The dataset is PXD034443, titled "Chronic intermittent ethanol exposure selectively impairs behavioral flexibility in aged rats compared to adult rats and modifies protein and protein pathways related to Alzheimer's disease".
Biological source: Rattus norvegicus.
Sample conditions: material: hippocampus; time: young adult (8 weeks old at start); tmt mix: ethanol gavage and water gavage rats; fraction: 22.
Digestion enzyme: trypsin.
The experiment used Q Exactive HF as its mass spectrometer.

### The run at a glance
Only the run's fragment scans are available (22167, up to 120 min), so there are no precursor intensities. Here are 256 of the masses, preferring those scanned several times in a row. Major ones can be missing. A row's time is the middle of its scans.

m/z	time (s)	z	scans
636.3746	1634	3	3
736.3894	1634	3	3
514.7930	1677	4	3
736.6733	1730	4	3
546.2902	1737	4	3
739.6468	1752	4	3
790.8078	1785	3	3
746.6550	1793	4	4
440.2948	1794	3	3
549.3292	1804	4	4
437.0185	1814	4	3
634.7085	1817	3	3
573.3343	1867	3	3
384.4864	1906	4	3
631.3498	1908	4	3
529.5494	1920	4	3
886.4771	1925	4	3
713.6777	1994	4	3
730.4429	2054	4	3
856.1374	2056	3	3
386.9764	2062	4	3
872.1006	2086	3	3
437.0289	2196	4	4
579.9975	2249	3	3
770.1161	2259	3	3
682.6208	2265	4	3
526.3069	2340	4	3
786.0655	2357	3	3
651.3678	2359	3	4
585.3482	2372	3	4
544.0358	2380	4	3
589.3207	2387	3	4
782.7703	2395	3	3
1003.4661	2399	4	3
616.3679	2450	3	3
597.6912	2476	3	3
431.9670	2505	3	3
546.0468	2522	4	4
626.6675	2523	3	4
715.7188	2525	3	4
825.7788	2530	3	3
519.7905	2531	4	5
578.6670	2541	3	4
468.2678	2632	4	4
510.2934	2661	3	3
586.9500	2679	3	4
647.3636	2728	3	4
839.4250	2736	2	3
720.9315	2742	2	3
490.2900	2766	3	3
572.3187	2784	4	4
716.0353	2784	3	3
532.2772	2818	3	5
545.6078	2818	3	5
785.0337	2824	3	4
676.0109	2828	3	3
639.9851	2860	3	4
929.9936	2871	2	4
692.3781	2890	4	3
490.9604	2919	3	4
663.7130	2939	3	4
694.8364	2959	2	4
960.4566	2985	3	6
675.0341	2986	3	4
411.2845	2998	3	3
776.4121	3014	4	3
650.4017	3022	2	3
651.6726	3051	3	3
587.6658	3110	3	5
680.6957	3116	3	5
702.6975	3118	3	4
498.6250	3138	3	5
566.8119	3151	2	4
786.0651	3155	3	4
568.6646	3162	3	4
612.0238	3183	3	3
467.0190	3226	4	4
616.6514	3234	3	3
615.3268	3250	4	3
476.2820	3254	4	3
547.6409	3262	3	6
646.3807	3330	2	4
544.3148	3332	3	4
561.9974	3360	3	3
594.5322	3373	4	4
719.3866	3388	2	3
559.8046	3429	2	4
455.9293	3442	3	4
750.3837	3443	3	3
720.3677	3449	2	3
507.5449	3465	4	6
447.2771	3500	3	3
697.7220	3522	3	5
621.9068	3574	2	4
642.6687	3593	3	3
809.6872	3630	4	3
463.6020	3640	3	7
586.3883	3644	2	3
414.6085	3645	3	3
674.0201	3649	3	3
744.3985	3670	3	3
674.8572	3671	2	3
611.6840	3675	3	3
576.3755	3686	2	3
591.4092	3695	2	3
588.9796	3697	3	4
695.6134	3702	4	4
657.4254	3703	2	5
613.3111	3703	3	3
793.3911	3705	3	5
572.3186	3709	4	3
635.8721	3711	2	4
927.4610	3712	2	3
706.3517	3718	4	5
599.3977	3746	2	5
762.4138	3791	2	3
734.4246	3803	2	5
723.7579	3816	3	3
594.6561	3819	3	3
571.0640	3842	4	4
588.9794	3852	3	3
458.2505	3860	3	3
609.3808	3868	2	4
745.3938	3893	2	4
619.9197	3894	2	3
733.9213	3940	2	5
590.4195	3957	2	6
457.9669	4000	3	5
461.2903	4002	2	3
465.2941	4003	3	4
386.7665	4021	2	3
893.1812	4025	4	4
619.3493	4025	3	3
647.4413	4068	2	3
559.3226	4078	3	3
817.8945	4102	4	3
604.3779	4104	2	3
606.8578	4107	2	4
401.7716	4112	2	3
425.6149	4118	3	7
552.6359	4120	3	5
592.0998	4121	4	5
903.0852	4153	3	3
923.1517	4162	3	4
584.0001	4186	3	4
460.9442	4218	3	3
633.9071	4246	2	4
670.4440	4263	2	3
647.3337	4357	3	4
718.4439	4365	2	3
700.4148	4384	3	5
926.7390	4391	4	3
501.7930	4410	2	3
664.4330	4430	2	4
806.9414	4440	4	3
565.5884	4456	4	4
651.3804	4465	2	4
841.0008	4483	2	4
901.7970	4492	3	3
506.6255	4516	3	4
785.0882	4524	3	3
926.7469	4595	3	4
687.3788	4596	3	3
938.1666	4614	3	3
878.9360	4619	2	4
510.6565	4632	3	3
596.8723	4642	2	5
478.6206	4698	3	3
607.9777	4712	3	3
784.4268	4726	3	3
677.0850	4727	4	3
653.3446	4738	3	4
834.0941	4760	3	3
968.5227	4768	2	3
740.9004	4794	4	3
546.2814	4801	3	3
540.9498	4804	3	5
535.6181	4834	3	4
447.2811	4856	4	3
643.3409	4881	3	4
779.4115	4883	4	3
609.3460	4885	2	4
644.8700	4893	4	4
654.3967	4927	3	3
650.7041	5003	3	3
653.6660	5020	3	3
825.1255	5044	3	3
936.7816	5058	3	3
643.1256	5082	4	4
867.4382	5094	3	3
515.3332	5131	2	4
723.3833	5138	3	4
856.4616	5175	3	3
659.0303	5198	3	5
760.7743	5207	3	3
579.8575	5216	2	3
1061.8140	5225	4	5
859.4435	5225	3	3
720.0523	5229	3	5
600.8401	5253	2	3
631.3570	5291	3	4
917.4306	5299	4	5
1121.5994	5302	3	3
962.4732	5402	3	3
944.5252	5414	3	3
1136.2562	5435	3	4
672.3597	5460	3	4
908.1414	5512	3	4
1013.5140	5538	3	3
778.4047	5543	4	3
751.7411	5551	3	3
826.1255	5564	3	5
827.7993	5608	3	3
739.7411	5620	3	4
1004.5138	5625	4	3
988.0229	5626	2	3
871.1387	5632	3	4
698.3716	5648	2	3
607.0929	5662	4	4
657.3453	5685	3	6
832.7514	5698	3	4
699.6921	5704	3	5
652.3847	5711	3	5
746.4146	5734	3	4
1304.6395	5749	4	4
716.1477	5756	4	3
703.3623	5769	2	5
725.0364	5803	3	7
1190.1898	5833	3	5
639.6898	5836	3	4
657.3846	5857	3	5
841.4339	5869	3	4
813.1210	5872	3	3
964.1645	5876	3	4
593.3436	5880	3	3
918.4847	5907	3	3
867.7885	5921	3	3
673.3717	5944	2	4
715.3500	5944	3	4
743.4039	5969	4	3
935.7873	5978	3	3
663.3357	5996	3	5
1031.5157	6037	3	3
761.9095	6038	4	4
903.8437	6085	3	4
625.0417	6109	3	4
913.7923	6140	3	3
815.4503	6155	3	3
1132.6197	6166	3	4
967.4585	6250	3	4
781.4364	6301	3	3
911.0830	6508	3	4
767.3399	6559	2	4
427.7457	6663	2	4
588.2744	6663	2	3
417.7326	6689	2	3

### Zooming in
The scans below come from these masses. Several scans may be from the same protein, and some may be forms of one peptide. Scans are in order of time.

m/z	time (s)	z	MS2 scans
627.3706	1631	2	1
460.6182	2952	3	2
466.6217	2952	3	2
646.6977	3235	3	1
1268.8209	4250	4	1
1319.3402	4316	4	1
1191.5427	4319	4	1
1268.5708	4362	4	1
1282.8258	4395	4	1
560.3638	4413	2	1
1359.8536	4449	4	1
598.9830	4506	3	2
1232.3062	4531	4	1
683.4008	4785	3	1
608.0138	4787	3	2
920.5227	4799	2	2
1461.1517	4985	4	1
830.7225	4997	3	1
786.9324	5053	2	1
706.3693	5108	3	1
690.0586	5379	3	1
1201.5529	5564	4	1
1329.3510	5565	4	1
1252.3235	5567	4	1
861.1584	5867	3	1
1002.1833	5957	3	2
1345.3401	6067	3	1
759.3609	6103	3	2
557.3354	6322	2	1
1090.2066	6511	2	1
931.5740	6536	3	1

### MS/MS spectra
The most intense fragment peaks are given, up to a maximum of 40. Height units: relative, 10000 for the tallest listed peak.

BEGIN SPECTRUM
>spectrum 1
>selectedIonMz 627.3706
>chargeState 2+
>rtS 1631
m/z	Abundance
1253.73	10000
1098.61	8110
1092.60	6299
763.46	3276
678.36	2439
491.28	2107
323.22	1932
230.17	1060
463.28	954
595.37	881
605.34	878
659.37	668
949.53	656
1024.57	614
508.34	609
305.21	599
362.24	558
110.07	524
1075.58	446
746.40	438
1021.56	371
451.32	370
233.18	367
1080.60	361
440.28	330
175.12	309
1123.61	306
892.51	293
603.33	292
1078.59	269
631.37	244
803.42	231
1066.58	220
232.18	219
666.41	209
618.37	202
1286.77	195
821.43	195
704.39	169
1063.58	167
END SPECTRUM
Candidate peptides:
1. [TMTpro]-GEPASGK[TMTpro], secure, 99%
Identified fragments: whole tag (305.21), b1 (362.24), y1 (451.32), a2 (463.28), b2 (491.28), y2 (508.34), y3 (595.37), parent-H2O²⁺ (618.37), a4 (631.37), b4 (659.37), y4 (666.41), b5 (746.40), y5 (763.46), b6 (803.42), y6 (892.51), parent (1253.73)

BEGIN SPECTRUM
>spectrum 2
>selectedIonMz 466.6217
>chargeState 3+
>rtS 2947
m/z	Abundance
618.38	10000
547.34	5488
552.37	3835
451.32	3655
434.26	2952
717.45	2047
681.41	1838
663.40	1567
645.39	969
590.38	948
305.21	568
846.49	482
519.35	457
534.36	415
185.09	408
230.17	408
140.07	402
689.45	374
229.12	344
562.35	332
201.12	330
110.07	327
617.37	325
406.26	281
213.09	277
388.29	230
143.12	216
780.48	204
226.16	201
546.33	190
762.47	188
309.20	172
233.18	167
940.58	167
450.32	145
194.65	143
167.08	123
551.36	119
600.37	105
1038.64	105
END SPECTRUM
Candidate peptides:
1. [TMTpro]-ELAVETK[TMTpro], secure, 99%
Identified fragments: int VE-CO (201.12), y1²⁺ (226.16), int VE (229.12), whole tag (305.21), a1 (406.26), b1 (434.26), y1 (451.32), a2 (519.35), y2-H2O (534.36), b2 (547.34), y2 (552.37), a3 (590.38), b3-H2O (600.37), b3 (618.38), y3-H2O (663.40), y3 (681.41), a4 (689.45), b4 (717.45), y4-H2O (762.47), y4 (780.48), b5 (846.49)

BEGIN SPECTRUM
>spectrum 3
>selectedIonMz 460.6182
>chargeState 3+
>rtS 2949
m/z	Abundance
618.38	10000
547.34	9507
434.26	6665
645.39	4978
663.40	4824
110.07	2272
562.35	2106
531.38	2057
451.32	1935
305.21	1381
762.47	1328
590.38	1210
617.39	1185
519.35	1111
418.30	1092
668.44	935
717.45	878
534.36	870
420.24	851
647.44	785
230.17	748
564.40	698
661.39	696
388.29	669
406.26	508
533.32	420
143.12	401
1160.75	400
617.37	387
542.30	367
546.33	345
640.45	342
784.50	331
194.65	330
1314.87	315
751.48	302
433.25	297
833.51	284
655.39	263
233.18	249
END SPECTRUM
Relative to scan 2, this peptide measures about 18.01 Da lighter. Shared peaks include scan 2's b1, b2, b3, b4 and y1. Moved by the same mass: scan 2's y2 to 534.36, y3 to 663.40, y4 to 762.47.
Candidate peptides:
1. [TMTpro]-ELAVET[Dehydrated]K[TMTpro], probable, 85%
2. [TMTpro]-ELAVE[Dehydrated]TK[TMTpro], outside chance, 5%
Identified fragments (first sequence): whole tag (305.21), a1 (406.26), b1 (434.26), y1 (451.32), a2 (519.35), y2 (534.36), b2 (547.34), a3 (590.38), b3 (618.38), y3-H2O (645.39), y3 (663.40), b4 (717.45), y4 (762.47), y5 (833.51)

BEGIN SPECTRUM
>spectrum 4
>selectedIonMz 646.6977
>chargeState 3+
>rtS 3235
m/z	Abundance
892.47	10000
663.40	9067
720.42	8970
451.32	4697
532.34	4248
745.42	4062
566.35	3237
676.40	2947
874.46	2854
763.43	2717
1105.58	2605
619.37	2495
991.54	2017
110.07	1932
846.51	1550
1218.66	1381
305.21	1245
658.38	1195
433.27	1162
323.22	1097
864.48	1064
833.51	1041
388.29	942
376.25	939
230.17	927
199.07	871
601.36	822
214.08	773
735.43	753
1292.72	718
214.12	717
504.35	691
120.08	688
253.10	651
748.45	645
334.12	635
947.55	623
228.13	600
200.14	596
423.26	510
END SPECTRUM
Candidate peptides:
1. [TMTpro]-AGVSGSEVNLGPDK[TMTpro], secure, 99%
Identified fragments: int NL-CO (200.14), int VN (214.12), int NL (228.13), whole tag (305.21), b1 (376.25), b2 (433.27), y1 (451.32), a3 (504.35), b3 (532.34), y2 (566.35), b4-H2O (601.36), b4 (619.37), b5-H2O (658.38), y3 (663.40), b5 (676.40), y4 (720.42), a6 (735.43), b6-H2O (745.42), b6 (763.43), y5 (833.51), a7 (864.48), b7-H2O (874.46), b7 (892.47), y6 (947.55), b8 (991.54), b9 (1105.58), b10 (1218.66)

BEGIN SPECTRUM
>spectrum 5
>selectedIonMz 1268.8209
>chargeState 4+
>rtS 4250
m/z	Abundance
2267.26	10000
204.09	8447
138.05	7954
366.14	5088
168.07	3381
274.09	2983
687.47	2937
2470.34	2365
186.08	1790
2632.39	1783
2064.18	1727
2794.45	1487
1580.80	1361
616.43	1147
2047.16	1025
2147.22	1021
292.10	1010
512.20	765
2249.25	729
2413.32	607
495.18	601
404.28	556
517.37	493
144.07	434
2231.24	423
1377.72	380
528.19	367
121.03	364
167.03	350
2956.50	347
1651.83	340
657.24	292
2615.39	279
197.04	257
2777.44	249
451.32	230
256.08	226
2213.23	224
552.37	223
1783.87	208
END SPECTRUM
Candidate peptides:
1. [TMTpro]-VLVAPPSEEAN[Glycan:HexNAc5Hex6Fuc1NeuAc3]TTK[TMTpro] as its M+1 isotope, probable, 90%
Identified fragments: HexNAc fragment (138.05), HexNAc fragment (144.07), HexNAc-2H2O (168.07), HexNAc-H2O (186.08), HexNAc (204.09), NeuAc-H2O (274.09), NeuAc (292.10), HexHexNAc (366.14), b1 (404.28), y1 (451.32), HexHexNAcFuc (512.20), b2 (517.37), Hex2HexNAc (528.19), y2 (552.37), b3 (616.43), HexHexNAcNeuAc (657.24), b4 (687.47), y10 (1377.72), Y0 (2064.18), Y1 (2267.26), Y1+Fuc (2413.32), Y2 (2470.34), Y3 (2632.39), Y4 (2794.45), Y5 (2956.50)

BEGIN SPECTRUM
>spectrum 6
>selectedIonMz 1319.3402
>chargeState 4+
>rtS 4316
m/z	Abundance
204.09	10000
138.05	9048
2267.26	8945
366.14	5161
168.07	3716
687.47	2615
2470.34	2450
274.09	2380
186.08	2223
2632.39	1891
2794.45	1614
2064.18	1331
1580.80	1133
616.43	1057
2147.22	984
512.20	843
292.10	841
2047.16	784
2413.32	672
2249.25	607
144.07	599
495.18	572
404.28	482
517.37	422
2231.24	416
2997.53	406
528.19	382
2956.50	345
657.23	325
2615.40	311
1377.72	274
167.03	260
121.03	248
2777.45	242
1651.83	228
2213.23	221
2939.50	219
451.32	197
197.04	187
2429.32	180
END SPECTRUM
Candidate peptides:
1. [TMTpro]-VLVAPPSEEAN[Glycan:HexNAc6Hex6Fuc1NeuAc3]TTK[TMTpro], probable, 90%
Identified fragments: HexNAc fragment (138.05), HexNAc fragment (144.07), HexNAc-2H2O (168.07), HexNAc-H2O (186.08), HexNAc (204.09), NeuAc-H2O (274.09), NeuAc (292.10), HexHexNAc (366.14), b1 (404.28), y1 (451.32), HexHexNAcFuc (512.20), b2 (517.37), Hex2HexNAc (528.19), b3 (616.43), HexHexNAcNeuAc (657.23), b4 (687.47), y10 (1377.72), Y0 (2064.18), Y1 (2267.26), Y1+Fuc (2413.32), Y2 (2470.34), Y3 (2632.39), Y4 (2794.45), Y5 (2956.50)

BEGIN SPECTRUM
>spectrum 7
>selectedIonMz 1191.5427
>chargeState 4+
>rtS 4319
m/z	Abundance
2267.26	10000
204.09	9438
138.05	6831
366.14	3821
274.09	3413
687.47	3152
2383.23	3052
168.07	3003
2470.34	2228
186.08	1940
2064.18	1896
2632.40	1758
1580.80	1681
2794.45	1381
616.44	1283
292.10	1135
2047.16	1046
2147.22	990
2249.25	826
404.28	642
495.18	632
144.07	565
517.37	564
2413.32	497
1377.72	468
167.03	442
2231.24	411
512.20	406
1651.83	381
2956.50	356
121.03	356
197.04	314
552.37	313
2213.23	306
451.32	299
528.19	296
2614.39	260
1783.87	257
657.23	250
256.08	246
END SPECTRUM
Candidate peptides:
1. [TMTpro]-VLVAPPSEEANTTK[TMTpro] plus an N-glycan near 2699 Da; its composition is open, probable, 90%
Identified fragments: HexNAc fragment (138.05), HexNAc fragment (144.07), HexNAc-2H2O (168.07), HexNAc-H2O (186.08), HexNAc (204.09), NeuAc-H2O (274.09), NeuAc (292.10), HexHexNAc (366.14), b1 (404.28), y1 (451.32), b2 (517.37), Hex2HexNAc (528.19), y2 (552.37), b3 (616.44), HexHexNAcNeuAc (657.23), b4 (687.47), y10 (1377.72), Y0 (2064.18), Y1 (2267.26), Y2 (2470.34), Y3 (2632.40), Y4 (2794.45), Y5 (2956.50)

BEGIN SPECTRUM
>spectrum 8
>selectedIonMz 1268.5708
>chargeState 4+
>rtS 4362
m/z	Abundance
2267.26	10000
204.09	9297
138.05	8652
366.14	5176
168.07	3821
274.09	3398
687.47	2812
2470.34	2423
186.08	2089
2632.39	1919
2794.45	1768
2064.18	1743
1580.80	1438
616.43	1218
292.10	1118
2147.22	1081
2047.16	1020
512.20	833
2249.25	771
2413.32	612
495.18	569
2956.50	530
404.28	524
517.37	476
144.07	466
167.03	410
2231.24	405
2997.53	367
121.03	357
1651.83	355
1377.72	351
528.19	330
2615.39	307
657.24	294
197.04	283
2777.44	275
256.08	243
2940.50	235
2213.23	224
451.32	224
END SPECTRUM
Candidate peptides:
1. [TMTpro]-VLVAPPSEEAN[Glycan:HexNAc5Hex6Fuc1NeuAc3]TTK[TMTpro], probable, 90%
Identified fragments: HexNAc fragment (138.05), HexNAc fragment (144.07), HexNAc-2H2O (168.07), HexNAc-H2O (186.08), HexNAc (204.09), NeuAc-H2O (274.09), NeuAc (292.10), HexHexNAc (366.14), b1 (404.28), y1 (451.32), HexHexNAcFuc (512.20), b2 (517.37), Hex2HexNAc (528.19), b3 (616.43), HexHexNAcNeuAc (657.24), b4 (687.47), y10 (1377.72), Y0 (2064.18), Y1 (2267.26), Y1+Fuc (2413.32), Y2 (2470.34), Y3 (2632.39), Y4 (2794.45), Y5 (2956.50)

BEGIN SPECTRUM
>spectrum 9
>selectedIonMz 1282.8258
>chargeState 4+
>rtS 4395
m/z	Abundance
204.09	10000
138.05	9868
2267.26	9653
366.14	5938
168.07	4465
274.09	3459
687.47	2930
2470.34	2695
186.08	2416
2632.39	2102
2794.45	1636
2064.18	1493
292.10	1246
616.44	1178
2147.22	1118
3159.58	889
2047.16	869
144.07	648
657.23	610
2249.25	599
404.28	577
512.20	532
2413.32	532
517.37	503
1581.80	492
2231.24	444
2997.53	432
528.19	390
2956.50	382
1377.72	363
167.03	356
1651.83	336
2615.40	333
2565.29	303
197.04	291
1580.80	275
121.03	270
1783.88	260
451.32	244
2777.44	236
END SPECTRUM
Candidate peptides:
1. [TMTpro]-VLVAPPSEEANTTK[TMTpro] with an N-glycan of about 3064 Da, composition not settled, probable, 90%
Identified fragments: HexNAc fragment (138.05), HexNAc fragment (144.07), HexNAc-2H2O (168.07), HexNAc-H2O (186.08), HexNAc (204.09), NeuAc-H2O (274.09), NeuAc (292.10), HexHexNAc (366.14), b1 (404.28), y1 (451.32), b2 (517.37), Hex2HexNAc (528.19), b3 (616.44), HexHexNAcNeuAc (657.23), b4 (687.47), y10 (1377.72), Y0 (2064.18), Y1 (2267.26), Y2 (2470.34), Y3 (2632.39), Y4 (2794.45), Y5 (2956.50)

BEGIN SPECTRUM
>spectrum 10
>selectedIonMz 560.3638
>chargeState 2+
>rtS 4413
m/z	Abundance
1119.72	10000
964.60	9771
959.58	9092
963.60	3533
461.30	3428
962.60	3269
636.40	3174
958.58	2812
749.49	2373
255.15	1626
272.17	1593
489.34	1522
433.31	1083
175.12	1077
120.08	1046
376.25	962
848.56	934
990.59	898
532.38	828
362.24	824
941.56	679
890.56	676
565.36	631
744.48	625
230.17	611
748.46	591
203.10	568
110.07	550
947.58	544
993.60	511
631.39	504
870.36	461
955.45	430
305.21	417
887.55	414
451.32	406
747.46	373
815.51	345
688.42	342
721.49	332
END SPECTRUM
Candidate peptides:
1. [TMTpro]-ALFIVPR, probable, 90%
2. [TMTpro]-AIFLVPR, outside chance, 10%
Identified fragments (first sequence): imm F (120.08), y1 (175.12), y2-NH3 (255.15), y2 (272.17), whole tag (305.21), b1 (376.25), b2 (489.34), y5 (631.39), b3 (636.40), a4 (721.49), y6 (744.48), b4 (749.49), b5 (848.56), parent (1119.72)

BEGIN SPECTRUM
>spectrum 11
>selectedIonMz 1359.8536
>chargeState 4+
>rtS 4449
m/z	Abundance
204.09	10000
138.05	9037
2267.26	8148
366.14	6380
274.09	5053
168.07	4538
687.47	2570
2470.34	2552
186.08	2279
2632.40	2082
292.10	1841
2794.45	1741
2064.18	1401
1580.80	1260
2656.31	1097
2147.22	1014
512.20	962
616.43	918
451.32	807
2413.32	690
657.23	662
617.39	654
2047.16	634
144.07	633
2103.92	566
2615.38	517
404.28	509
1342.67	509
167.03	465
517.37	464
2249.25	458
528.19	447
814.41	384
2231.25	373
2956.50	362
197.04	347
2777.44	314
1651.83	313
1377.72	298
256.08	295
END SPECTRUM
Candidate peptides:
1. [TMTpro]-VLVAPPSEEAN[Glycan:HexNAc6Hex7Fuc1NeuAc3]TTK[TMTpro], probable, 90%
Identified fragments: HexNAc fragment (138.05), HexNAc fragment (144.07), HexNAc-2H2O (168.07), HexNAc-H2O (186.08), HexNAc (204.09), NeuAc-H2O (274.09), NeuAc (292.10), HexHexNAc (366.14), b1 (404.28), y1 (451.32), HexHexNAcFuc (512.20), b2 (517.37), Hex2HexNAc (528.19), b3 (616.43), HexHexNAcNeuAc (657.23), b4 (687.47), y10 (1377.72), Y0 (2064.18), Y1 (2267.26), Y1+Fuc (2413.32), Y2 (2470.34), Y3 (2632.40), Y4 (2794.45), Y5 (2956.50)

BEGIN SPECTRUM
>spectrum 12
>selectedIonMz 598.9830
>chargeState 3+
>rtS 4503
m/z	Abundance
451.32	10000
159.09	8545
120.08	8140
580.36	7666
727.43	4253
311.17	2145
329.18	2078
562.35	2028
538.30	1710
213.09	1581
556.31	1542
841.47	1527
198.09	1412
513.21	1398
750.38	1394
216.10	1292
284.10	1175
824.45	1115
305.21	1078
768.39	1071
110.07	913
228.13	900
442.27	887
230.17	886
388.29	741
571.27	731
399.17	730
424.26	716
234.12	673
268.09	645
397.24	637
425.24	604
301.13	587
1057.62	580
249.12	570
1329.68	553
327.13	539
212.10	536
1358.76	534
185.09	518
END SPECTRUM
Candidate peptides:
1. QSIINPDWNFEK[TMTpro], secure, 99%
Identified fragments: imm F (120.08), imm W (159.09), int PD-CO (185.09), b2-H2O (198.09), int NP (212.10), int PD (213.09), b2 (216.10), int IN (228.13), int WN (301.13), whole tag (305.21), b3-H2O (311.17), int NPD (327.13), b3 (329.18), int PDW (399.17), b4-H2O (424.26), b4-NH3 (425.24), b4 (442.27), y1 (451.32), int NPDW (513.21), b5-H2O (538.30), b5 (556.31), y2-H2O (562.35), y2 (580.36), y3 (727.43), b7-H2O (750.38), b7 (768.39), y4-NH3 (824.45), y4 (841.47)

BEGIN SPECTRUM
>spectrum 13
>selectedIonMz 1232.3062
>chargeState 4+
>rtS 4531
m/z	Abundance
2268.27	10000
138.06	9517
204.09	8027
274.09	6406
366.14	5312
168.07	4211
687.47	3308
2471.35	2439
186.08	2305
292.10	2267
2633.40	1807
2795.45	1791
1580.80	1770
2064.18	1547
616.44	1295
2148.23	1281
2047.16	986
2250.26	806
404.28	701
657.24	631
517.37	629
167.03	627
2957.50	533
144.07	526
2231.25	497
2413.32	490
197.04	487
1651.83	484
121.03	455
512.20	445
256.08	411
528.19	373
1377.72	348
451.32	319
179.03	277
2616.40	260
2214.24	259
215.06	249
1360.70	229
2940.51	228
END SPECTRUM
Candidate peptides:
1. [TMTpro]-VLVAPPSEEANTTK[TMTpro] carrying about 2862 Da of N-glycan of unsettled composition, probable, 90%
Identified fragments: HexNAc fragment (138.06), HexNAc fragment (144.07), HexNAc-2H2O (168.07), HexNAc-H2O (186.08), HexNAc (204.09), NeuAc-H2O (274.09), NeuAc (292.10), HexHexNAc (366.14), b1 (404.28), y1 (451.32), HexHexNAcFuc (512.20), b2 (517.37), Hex2HexNAc (528.19), b3 (616.44), HexHexNAcNeuAc (657.24), b4 (687.47), y10-NH3 (1360.70), y10 (1377.72), Y0 (2064.18), Y1+Fuc (2413.32), Y2+Fuc (2616.40)

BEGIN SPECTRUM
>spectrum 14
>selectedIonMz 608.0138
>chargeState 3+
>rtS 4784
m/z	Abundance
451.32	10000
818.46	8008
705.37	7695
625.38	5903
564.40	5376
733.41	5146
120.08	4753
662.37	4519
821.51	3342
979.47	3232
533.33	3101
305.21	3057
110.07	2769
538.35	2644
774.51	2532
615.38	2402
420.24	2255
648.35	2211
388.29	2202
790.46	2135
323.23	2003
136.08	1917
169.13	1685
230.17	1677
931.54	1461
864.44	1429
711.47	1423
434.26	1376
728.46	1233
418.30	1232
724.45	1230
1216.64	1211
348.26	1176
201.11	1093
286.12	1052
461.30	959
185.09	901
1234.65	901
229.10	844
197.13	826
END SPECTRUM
Candidate peptides:
1. [TMTpro]-DIEAMDPS[Dehydrated]ILK[TMTpro], probable, 85%
Identified fragments: whole tag (305.21), b1 (420.24), y1 (451.32), b2 (533.33), y2 (564.40), b3 (662.37), b4 (733.41), b5 (864.44), b6 (979.47)

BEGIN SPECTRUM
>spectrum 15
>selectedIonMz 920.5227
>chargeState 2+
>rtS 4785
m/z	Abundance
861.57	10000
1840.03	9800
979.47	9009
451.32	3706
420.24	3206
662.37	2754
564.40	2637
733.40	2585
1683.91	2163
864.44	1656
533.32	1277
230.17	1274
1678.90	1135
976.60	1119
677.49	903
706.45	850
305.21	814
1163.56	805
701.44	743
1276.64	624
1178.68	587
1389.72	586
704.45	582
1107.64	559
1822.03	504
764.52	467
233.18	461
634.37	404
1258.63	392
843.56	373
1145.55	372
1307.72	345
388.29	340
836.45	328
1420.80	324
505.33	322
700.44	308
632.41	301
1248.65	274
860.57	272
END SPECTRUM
Relative to scan 14, this peptide measures about 18.01 Da heavier. The peaks in common include that scan's b1, b2, b3, b4, b5, b6, y1 and y2.
Candidate peptides:
1. [TMTpro]-DIEAMDPSILK[TMTpro], secure, 99%
Identified fragments: whole tag (305.21), b1 (420.24), y1 (451.32), a2 (505.33), b2 (533.32), y2 (564.40), a3 (634.37), b3 (662.37), y3 (677.49), b4 (733.40), y4 (764.52), a5 (836.45), y5-H2O (843.56), y5 (861.57), b5 (864.44), y6 (976.60), b6 (979.47), y7 (1107.64), b8-H2O (1145.55), b8 (1163.56), y8 (1178.68), a9 (1248.65), b9-H2O (1258.63), b9 (1276.64), y9 (1307.72), b10 (1389.72), y10 (1420.80), parent (1840.03)

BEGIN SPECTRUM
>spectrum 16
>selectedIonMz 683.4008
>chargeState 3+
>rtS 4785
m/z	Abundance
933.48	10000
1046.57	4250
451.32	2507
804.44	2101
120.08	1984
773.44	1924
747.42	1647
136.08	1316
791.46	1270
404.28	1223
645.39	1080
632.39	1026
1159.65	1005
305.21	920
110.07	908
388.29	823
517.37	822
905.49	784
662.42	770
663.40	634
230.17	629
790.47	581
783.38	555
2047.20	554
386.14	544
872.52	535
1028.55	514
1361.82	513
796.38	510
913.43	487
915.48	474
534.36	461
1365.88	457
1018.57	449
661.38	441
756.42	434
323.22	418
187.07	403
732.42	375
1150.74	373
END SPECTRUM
Candidate peptides:
1. [TMTpro]-VLDDGELLVQQT[Dehydrated]K[TMTpro], probable, 90%
Identified fragments: int GE (187.07), whole tag (305.21), b1 (404.28), y1 (451.32), b2 (517.37), y2 (534.36), b3 (632.39), y3-NH3 (645.39), y3 (662.42), b4 (747.42), y4-NH3 (773.44), y4 (790.47), b5 (804.44), y5-NH3 (872.52), a6 (905.49), b6-H2O (915.48), b6 (933.48), a7 (1018.57), b7-H2O (1028.55), b7 (1046.57), b8 (1159.65)

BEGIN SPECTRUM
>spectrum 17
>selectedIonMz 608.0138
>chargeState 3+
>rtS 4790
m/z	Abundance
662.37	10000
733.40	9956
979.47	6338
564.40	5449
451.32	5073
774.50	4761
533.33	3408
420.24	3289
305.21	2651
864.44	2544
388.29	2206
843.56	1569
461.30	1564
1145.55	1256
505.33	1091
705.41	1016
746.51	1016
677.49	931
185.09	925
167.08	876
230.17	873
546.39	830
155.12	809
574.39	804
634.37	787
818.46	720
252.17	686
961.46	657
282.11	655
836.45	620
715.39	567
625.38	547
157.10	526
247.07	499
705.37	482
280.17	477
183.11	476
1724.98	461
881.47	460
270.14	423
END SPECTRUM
Same precursor as scan 14 and at about the same time. The peaks in common include scan 14's b1, b2, b3, b4, b5, b6, y1 and y2.
Candidate peptides:
1. [TMTpro]-DIEAMDPS[Dehydrated]ILK[TMTpro], probable, 90%
Identified fragments: int S[Dehydrated]I-CO (155.12), int PS[Dehydrated] (167.08), int S[Dehydrated]I (183.11), int MD (247.07), int PS[Dehydrated]I (280.17), int DPS[Dehydrated] (282.11), whole tag (305.21), b1 (420.24), y1 (451.32), a2 (505.33), b2 (533.33), y2-H2O (546.39), y2 (564.40), a3 (634.37), b3 (662.37), y3 (677.49), a4 (705.41), b4-H2O (715.39), b4 (733.40), y4 (746.51), a5 (836.45), y5 (843.56), b5 (864.44), b6-H2O (961.46), b6 (979.47), b8 (1145.55)

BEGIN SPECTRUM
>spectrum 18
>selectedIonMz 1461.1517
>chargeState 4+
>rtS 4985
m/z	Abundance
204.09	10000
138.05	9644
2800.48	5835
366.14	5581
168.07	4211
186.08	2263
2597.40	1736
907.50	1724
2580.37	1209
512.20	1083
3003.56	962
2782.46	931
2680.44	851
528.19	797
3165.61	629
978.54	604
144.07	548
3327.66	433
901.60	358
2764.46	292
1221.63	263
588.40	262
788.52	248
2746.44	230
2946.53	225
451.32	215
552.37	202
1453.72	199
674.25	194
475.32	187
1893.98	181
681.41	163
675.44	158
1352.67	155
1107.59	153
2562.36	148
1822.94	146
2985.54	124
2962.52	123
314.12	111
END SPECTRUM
Candidate peptides:
1. [TMTpro]-AVISLLNETMNEAPEETK[TMTpro] with an N-glycan of about 3244 Da, composition not settled, probable, 90%
Identified fragments: HexNAc fragment (138.05), HexNAc fragment (144.07), HexNAc-2H2O (168.07), HexNAc-H2O (186.08), HexNAc (204.09), HexHexNAc (366.14), y1 (451.32), b2 (475.32), HexHexNAcFuc (512.20), Hex2HexNAc (528.19), y2 (552.37), b3 (588.40), b4 (675.44), y3 (681.41), b5 (788.52), b6 (901.60), y5 (907.50), y6 (978.54), y7 (1107.59), y8 (1221.63), y9 (1352.67), y10 (1453.72), Y0 (2597.40), Y1 (2800.48), Y1+Fuc (2946.53), Y2 (3003.56), Y3 (3165.61), Y4 (3327.66)

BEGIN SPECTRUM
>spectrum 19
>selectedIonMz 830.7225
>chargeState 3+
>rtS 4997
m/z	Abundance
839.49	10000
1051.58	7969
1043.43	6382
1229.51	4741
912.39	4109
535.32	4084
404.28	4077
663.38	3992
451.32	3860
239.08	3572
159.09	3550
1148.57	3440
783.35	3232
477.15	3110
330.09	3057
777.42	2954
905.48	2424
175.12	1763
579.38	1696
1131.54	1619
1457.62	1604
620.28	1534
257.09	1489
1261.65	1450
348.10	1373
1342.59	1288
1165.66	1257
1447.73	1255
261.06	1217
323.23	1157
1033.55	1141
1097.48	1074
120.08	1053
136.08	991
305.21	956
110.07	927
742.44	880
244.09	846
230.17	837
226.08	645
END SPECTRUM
Candidate peptides:
1. [TMTpro]-VMQNQQDLWMEYANMER, secure, 99%
Identified fragments: imm Y (136.08), imm W (159.09), y1 (175.12), int QD (244.09), whole tag (305.21), b1 (404.28), b2 (535.32), y5 (620.28), b3 (663.38), b4 (777.42), y6 (783.35), b5 (905.48), y7 (912.39), b6 (1033.55), y8 (1043.43), b7-NH3 (1131.54), b7 (1148.57), y9 (1229.51), b8 (1261.65), y10 (1342.59), b9 (1447.73), y11 (1457.62)

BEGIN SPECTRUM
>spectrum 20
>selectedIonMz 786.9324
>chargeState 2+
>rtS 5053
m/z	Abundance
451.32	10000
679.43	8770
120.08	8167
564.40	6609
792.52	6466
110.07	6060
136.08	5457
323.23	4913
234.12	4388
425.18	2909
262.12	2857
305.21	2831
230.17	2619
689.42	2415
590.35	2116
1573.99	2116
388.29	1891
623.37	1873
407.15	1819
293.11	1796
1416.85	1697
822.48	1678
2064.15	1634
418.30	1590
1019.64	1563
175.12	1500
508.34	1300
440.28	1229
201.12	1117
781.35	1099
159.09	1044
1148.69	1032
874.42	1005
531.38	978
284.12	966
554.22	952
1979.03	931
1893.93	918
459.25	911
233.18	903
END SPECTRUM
Candidate peptides:
1. NFYENLIDLK[TMTpro], secure, 99%
Identified fragments: imm F (120.08), imm Y (136.08), a2 (234.12), b2 (262.12), int YE (293.11), whole tag (305.21), int YEN (407.15), b3 (425.18), y1 (451.32), b4 (554.22), y2 (564.40), y3 (679.43), b6 (781.35), y4 (792.52), y6 (1019.64), y7 (1148.69)

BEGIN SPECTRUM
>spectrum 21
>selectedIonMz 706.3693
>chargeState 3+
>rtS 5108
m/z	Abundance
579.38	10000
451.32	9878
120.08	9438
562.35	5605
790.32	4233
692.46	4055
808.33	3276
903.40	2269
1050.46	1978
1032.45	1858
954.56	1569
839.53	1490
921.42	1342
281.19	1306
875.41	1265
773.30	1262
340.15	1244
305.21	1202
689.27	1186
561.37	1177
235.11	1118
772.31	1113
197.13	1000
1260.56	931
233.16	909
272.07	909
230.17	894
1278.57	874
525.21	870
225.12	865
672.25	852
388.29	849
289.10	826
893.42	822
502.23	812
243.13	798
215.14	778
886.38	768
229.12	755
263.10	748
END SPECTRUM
Candidate peptides:
1. QC[Carbamidomethyl]IGTM[Oxidation]TIEIDFLQK[TMTpro], secure, 99%
Identified fragments: imm F (120.08), int TI-H2O (197.13), int TI (215.14), int IE-H2O (225.12), int ID (229.12), int DF-CO (235.11), int IE (243.13), int DF (263.10), b2-NH3 (272.07), b2 (289.10), whole tag (305.21), y1 (451.32), y2-H2O (561.37), y2-NH3 (562.35), y2 (579.38), b6-H2O (689.27), y3 (692.46), b7-H2O (790.32), b7 (808.33), y4 (839.53), a8 (893.42), b8-H2O (903.40), b8 (921.42), y5 (954.56), b9-H2O (1032.45), b9 (1050.46), b11-H2O (1260.56), b11 (1278.57)

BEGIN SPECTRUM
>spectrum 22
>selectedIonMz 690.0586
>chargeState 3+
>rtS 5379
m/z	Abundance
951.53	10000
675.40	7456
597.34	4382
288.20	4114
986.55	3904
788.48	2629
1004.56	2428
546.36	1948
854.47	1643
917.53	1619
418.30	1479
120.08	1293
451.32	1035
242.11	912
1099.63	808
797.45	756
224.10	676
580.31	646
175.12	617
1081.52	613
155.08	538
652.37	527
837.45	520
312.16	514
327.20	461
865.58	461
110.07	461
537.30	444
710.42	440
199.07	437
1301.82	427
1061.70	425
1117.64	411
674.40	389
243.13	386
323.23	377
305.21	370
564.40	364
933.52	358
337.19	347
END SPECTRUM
Candidate peptides:
1. [TMTpro]-IQELESLPGSLPPDLR, secure, 99%
Identified fragments: int PG (155.08), y1 (175.12), int PGS-H2O (224.10), int PGS (242.11), int EL (243.13), y2 (288.20), whole tag (305.21), b1 (418.30), b2 (546.36), y5-NH3 (580.31), y5 (597.34), b3 (675.40), y6 (710.42), b4 (788.48), y7 (797.45), y8-NH3 (837.45), y8 (854.47), b5 (917.53), y9-H2O (933.52), y9 (951.53), b6-H2O (986.55), b6 (1004.56), b7-H2O (1099.63), b7 (1117.64)

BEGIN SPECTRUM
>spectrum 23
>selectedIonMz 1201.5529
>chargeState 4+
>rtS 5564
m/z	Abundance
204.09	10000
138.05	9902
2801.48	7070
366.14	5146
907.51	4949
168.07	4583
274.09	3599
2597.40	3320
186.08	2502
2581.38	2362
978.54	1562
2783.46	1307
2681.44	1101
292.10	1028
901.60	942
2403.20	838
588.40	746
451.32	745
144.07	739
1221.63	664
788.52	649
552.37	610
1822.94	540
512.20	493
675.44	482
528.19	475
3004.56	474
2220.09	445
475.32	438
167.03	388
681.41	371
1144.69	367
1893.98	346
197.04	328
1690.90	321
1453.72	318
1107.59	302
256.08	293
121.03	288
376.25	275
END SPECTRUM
Candidate peptides: none found

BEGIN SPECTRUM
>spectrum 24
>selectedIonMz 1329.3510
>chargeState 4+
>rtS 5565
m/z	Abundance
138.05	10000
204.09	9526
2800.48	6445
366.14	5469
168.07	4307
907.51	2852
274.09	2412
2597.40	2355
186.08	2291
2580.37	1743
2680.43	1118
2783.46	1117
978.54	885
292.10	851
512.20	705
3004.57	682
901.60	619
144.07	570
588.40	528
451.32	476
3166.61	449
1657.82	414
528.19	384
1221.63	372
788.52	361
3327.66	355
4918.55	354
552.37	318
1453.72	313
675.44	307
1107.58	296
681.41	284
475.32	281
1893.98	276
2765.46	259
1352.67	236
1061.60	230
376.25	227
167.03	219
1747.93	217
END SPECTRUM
Candidate peptides:
1. [TMTpro]-AVISLLN[Glycan:HexNAc5Hex6Fuc1NeuAc2]ETMNEAPEETK[TMTpro] as its M+1 isotope, probable, 90%
Identified fragments: HexNAc fragment (138.05), HexNAc fragment (144.07), HexNAc-2H2O (168.07), HexNAc-H2O (186.08), HexNAc (204.09), NeuAc-H2O (274.09), NeuAc (292.10), HexHexNAc (366.14), b1 (376.25), y1 (451.32), b2 (475.32), HexHexNAcFuc (512.20), Hex2HexNAc (528.19), y2 (552.37), b3 (588.40), b4 (675.44), y3 (681.41), b5 (788.52), b6 (901.60), y5 (907.51), y6 (978.54), y7 (1107.58), y8 (1221.63), y9 (1352.67), y10 (1453.72), Y0 (2597.40), Y1 (2800.48), Y4 (3327.66)

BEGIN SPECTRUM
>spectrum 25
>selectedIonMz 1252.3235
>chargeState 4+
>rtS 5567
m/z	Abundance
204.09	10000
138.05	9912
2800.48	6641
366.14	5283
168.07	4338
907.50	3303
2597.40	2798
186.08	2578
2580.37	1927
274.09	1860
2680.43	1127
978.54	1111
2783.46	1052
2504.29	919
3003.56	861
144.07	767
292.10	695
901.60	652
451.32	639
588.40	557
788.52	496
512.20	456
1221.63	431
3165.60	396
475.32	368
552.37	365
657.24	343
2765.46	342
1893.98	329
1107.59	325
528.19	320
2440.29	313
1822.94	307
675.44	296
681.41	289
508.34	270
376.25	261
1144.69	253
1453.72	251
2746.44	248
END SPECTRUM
Candidate peptides:
1. [TMTpro]-AVISLLNETMNEAPEETK[TMTpro] carrying about 2409 Da of N-glycan of unsettled composition, probable, 90%
Identified fragments: HexNAc fragment (138.05), HexNAc fragment (144.07), HexNAc-2H2O (168.07), HexNAc-H2O (186.08), HexNAc (204.09), NeuAc-H2O (274.09), NeuAc (292.10), HexHexNAc (366.14), b1 (376.25), y1 (451.32), b2 (475.32), HexHexNAcFuc (512.20), Hex2HexNAc (528.19), y2 (552.37), b3 (588.40), HexHexNAcNeuAc (657.24), b4 (675.44), y3 (681.41), b5 (788.52), b6 (901.60), y5 (907.50), y6 (978.54), y7 (1107.59), b8 (1144.69), y8 (1221.63), y10 (1453.72), Y0 (2597.40), Y1 (2800.48), Y2 (3003.56), Y3 (3165.60)

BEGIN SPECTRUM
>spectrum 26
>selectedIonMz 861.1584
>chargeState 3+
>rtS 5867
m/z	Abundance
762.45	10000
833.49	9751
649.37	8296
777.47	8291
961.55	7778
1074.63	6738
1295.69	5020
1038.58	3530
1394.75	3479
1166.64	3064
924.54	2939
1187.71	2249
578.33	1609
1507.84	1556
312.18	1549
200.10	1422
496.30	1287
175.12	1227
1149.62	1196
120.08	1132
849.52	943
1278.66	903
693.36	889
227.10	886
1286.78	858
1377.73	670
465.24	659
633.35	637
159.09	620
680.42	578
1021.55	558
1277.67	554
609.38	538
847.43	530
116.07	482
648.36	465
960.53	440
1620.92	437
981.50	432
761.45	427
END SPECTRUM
Candidate peptides:
1. [TMTpro]-C[Carbamidomethyl]IALAQLLVEQNFPAIAIHR, secure, 99%
Identified fragments: imm F (120.08), y1 (175.12), int AQ (200.10), y2 (312.18), b1 (465.24), y4 (496.30), b2 (578.33), y5 (609.38), b3 (649.37), y6 (680.42), b4 (762.45), y7 (777.47), b5 (833.49), y8 (924.54), b6 (961.55), y9-NH3 (1021.55), y9 (1038.58), b7 (1074.63), y10-NH3 (1149.62), y10 (1166.64), b8 (1187.71), y11-H2O (1277.67), y11-NH3 (1278.66), b9 (1286.78), y11 (1295.69), y12-NH3 (1377.73), y12 (1394.75), y13 (1507.84), y14 (1620.92)

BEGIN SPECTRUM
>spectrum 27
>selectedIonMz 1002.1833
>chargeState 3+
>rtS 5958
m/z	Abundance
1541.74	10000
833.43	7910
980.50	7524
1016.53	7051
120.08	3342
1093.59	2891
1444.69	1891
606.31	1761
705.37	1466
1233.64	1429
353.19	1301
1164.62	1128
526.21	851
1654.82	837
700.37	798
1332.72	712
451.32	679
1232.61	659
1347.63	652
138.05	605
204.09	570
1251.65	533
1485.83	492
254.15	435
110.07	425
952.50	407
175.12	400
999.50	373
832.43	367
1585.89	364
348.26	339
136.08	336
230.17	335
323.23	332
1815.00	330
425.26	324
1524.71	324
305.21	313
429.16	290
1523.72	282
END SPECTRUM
Candidate peptides:
1. [TMTpro]-DADVQFLASVLPPDTDPAFFEHLR, secure, 99%
Identified fragments: imm H (110.07), imm F (120.08), y1 (175.12), whole tag (305.21), y3 (425.26), int PDTD (429.16), int PPDTD (526.21), b3 (606.31), b4 (705.37), b5 (833.43), a6 (952.50), b6 (980.50), y8-NH3 (999.50), y8 (1016.53), b7 (1093.59), b8 (1164.62), y10 (1232.61), b9-H2O (1233.64), b9 (1251.65), b10-H2O (1332.72), y11 (1347.63), y12 (1444.69), y13-H2O (1523.72), y13-NH3 (1524.71), y13 (1541.74), y14 (1654.82)

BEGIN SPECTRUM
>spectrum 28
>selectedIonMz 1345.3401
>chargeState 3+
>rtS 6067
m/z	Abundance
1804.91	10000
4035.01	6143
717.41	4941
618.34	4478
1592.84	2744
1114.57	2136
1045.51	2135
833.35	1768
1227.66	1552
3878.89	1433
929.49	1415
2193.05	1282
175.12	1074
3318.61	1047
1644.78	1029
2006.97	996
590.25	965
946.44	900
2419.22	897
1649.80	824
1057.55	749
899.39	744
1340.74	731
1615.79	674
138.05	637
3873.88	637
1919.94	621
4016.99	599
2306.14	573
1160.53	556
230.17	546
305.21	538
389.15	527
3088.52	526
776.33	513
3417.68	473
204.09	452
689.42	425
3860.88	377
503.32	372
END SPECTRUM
Candidate peptides:
1. [TMTpro]-PTDVPDQGLLC[Carbamidomethyl]DLLWSDPDK[TMTpro]DVLGWGENDR, secure, 99%
Identified fragments: y1 (175.12), whole tag (305.21), int LC[Carbamidomethyl]D (389.15), b2 (503.32), y5 (590.25), b3 (618.34), a4 (689.42), b4 (717.41), y6 (776.33), y7 (833.35), b6 (929.49), y8 (946.44), y9 (1045.51), b7 (1057.55), b8 (1114.57), y10 (1160.53), b9 (1227.66), b10 (1340.74), y11 (1592.84), b12 (1615.79), y13 (1804.91), y14 (1919.94), y15 (2006.97), y16 (2193.05), y17 (2306.14), y18 (2419.22)

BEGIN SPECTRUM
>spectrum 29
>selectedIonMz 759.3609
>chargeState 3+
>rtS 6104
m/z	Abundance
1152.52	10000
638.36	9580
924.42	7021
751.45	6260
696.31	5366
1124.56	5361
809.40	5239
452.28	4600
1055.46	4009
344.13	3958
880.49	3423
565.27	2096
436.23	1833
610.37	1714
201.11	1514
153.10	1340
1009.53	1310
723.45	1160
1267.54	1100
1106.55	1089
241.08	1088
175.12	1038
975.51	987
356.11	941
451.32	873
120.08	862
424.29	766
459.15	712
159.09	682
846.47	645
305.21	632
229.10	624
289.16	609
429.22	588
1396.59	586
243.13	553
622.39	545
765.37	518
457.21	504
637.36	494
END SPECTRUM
Candidate peptides:
1. [TMTpro]-FWIEEDPMDIMEFNR, secure, 99%
Identified fragments: imm F (120.08), imm W (159.09), y1 (175.12), int PM-CO (201.11), int PM (229.10), int IE (243.13), y2 (289.16), whole tag (305.21), int DPM (344.13), a1 (424.29), int WIE (429.22), y3 (436.23), b1 (452.28), int PMDI (457.21), int DPMD (459.15), y4 (565.27), a2 (610.37), b2 (638.36), y5 (696.31), a3 (723.45), b3 (751.45), y6 (809.40), b4 (880.49), y7 (924.42), b5 (1009.53), y8 (1055.46), b6-H2O (1106.55), b6 (1124.56), y9 (1152.52), y10 (1267.54), y11 (1396.59)

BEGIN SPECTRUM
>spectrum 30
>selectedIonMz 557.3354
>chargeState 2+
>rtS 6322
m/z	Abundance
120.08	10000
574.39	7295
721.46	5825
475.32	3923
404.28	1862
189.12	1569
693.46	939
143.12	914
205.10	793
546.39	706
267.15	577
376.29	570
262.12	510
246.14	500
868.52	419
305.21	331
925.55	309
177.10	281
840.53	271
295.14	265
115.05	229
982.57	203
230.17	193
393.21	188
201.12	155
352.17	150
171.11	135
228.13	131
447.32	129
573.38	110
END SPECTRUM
Candidate peptides:
1. [TMTpro]-VAVFFGGL, secure, 99%
Identified fragments: int GG (115.05), imm F (120.08), y2-H2O (171.11), int FG-CO (177.10), y2 (189.12), int FG (205.10), y3-H2O (228.13), y3 (246.14), int FGG (262.12), int FF-CO (267.15), int FF (295.14), whole tag (305.21), int FFG (352.17), a1 (376.29), y4 (393.21), b1 (404.28), a2 (447.32), b2 (475.32), a3 (546.39), b3 (574.39), a4 (693.46), b4 (721.46), a5 (840.53), b5 (868.52), b6 (925.55), b7 (982.57)

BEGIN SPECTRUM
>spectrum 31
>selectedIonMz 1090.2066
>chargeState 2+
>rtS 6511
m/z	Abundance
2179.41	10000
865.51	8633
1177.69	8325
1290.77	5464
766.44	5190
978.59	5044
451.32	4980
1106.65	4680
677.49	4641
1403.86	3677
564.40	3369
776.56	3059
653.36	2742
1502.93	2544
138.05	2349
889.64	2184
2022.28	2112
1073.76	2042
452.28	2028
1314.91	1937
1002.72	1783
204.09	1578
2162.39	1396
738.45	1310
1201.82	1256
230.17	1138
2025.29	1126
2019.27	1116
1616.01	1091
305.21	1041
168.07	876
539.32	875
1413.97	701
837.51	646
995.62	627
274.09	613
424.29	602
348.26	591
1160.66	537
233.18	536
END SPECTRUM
Candidate peptides:
1. [TMTpro]-FSNLVLQALLVLLK[TMTpro], secure, 99%
Identified fragments: whole tag (305.21), a1 (424.29), y1 (451.32), b1 (452.28), b2 (539.32), y2 (564.40), b3 (653.36), y3 (677.49), a4 (738.45), b4 (766.44), y4 (776.56), a5 (837.51), b5 (865.51), y5 (889.64), b6 (978.59), y6 (1002.72), y7 (1073.76), b7 (1106.65), b8-NH3 (1160.66), b8 (1177.69), y8 (1201.82), b9 (1290.77), y9 (1314.91), b10 (1403.86), y10 (1413.97), b11 (1502.93), b12 (1616.01), parent (2179.41)

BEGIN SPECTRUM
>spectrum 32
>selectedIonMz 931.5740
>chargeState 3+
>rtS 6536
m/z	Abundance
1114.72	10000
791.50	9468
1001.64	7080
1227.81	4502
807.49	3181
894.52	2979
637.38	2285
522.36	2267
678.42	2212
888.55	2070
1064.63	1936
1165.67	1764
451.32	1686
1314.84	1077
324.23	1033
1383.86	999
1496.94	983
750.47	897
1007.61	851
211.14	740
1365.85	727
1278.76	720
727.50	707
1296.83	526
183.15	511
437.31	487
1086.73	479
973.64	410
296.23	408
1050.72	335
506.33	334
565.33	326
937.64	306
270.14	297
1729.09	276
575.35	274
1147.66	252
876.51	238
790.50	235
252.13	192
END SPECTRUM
Candidate peptides:
1. [TMTpro]-M[Oxidation]LILPLIISSLITGLSGLDAK[TMTpro], secure, 99%
Identified fragments: int LP-CO (183.15), int LP (211.14), int ILP (324.23), int LILP (437.31), y1 (451.32), y2 (522.36), b2 (565.33), y3 (637.38), b3 (678.42), b4-CH4SO (727.50), y4 (750.47), b4 (791.50), y5 (807.49), y6-H2O (876.51), b5 (888.55), y6 (894.52), b6-CH4SO (937.64), a6 (973.64), b6 (1001.64), y7 (1007.61), b7-CH4SO (1050.72), y8 (1064.63), a7 (1086.73), b7 (1114.72), y9-H2O (1147.66), y9 (1165.67), b8 (1227.81), y10 (1278.76), b9-H2O (1296.83), b9 (1314.84), b10-H2O (1383.86), b11-H2O (1496.94), b13 (1729.09)

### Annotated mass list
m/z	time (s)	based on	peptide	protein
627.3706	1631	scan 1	[TMTpro]-GEPASGK[TMTpro]	Nsf
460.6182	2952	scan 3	[TMTpro]-ELAVET[Dehydrated]K[TMTpro] (site uncertain)	Nsf
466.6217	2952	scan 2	[TMTpro]-ELAVETK[TMTpro]	Nsf
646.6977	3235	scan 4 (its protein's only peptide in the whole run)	[TMTpro]-AGVSGSEVNLGPDK[TMTpro]	Rilpl2 (rests on one peptide)
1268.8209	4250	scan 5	[TMTpro]-VLVAPPSEEAN[Glycan:HexNAc5Hex6Fuc1NeuAc3]TTK[TMTpro] as its M+1 isotope	Slc1a2
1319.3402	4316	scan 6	[TMTpro]-VLVAPPSEEAN[Glycan:HexNAc6Hex6Fuc1NeuAc3]TTK[TMTpro]	Slc1a2
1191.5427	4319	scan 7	[TMTpro]-VLVAPPSEEANTTK[TMTpro] with an N-glycan of about 2699 Da, composition not settled	Slc1a2
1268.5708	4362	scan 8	[TMTpro]-VLVAPPSEEAN[Glycan:HexNAc5Hex6Fuc1NeuAc3]TTK[TMTpro]	Slc1a2
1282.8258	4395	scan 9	[TMTpro]-VLVAPPSEEANTTK[TMTpro] with an N-glycan of about 3064 Da, composition not settled	Slc1a2
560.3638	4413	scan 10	[TMTpro]-ALFIVPR	Upf2
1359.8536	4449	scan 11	[TMTpro]-VLVAPPSEEAN[Glycan:HexNAc6Hex7Fuc1NeuAc3]TTK[TMTpro]	Slc1a2
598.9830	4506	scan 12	QSIINPDWNFEK[TMTpro]	Nsf
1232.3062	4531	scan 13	[TMTpro]-VLVAPPSEEANTTK[TMTpro] plus an N-glycan near 2862 Da; its composition is open	Slc1a2
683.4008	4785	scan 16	[TMTpro]-VLDDGELLVQQT[Dehydrated]K[TMTpro]	Nsf
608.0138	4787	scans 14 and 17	[TMTpro]-DIEAMDPS[Dehydrated]ILK[TMTpro]	Nsf
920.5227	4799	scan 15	[TMTpro]-DIEAMDPSILK[TMTpro]	Nsf
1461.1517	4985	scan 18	[TMTpro]-AVISLLNETMNEAPEETK[TMTpro] carrying about 3244 Da of N-glycan of unsettled composition	Slc1a2
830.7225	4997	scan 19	[TMTpro]-VMQNQQDLWMEYANMER	Epg5
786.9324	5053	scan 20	NFYENLIDLK[TMTpro]	Upf2
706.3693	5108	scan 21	QC[Carbamidomethyl]IGTM[Oxidation]TIEIDFLQK[TMTpro]	Nsf
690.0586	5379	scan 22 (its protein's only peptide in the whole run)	[TMTpro]-IQELESLPGSLPPDLR	Smarca2 (rests on one peptide)
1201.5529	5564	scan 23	unassigned	-
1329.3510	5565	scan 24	[TMTpro]-AVISLLN[Glycan:HexNAc5Hex6Fuc1NeuAc2]ETMNEAPEETK[TMTpro] as its M+1 isotope	Slc1a2
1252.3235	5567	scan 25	[TMTpro]-AVISLLNETMNEAPEETK[TMTpro] carrying about 2409 Da of N-glycan of unsettled composition	Slc1a2
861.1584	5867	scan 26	[TMTpro]-C[Carbamidomethyl]IALAQLLVEQNFPAIAIHR	Ddx39b
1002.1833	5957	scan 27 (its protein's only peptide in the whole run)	[TMTpro]-DADVQFLASVLPPDTDPAFFEHLR	Naprt (rests on one peptide)
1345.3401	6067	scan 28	[TMTpro]-PTDVPDQGLLC[Carbamidomethyl]DLLWSDPDK[TMTpro]DVLGWGENDR	Ppp1cc
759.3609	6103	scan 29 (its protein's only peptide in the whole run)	[TMTpro]-FWIEEDPMDIMEFNR	Elmod1 (rests on one peptide)
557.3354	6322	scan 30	[TMTpro]-VAVFFGGL	Ddx39b
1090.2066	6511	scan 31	[TMTpro]-FSNLVLQALLVLLK[TMTpro]	Nsf
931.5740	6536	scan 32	[TMTpro]-M[Oxidation]LILPLIISSLITGLSGLDAK[TMTpro]	Slc1a2

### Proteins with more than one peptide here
- Scans 1, 2, 3, 12, 14, 15, 16, 17, 21 and 31: 7 peptides of Vesicle-fusing ATPase (Nsf, Q9QUL6). These scans cover residues 90-104, 151-168, 206-217, 428-434, 517-529 and 618-631 of its 744 residues.
- Scans 5, 6, 7, 8, 9, 11, 13, 18, 24, 25 and 32: 3 peptides of Excitatory amino acid transporter 2 (Slc1a2, P31596). These scans cover residues 91-111 and 195-226 of its 573 residues.
- Scans 10 and 20: 2 peptides of UPF2, regulator of nonsense mediated mRNA decay (Upf2, A0ABK0L3P4). These scans cover residues 473-482 and 613-619 of its 1277 residues.
- Scans 26 and 30: 2 peptides of Spliceosome RNA helicase Ddx39b (Ddx39b, Q63413). These scans cover residues 145-152 and 300-319 of its 428 residues.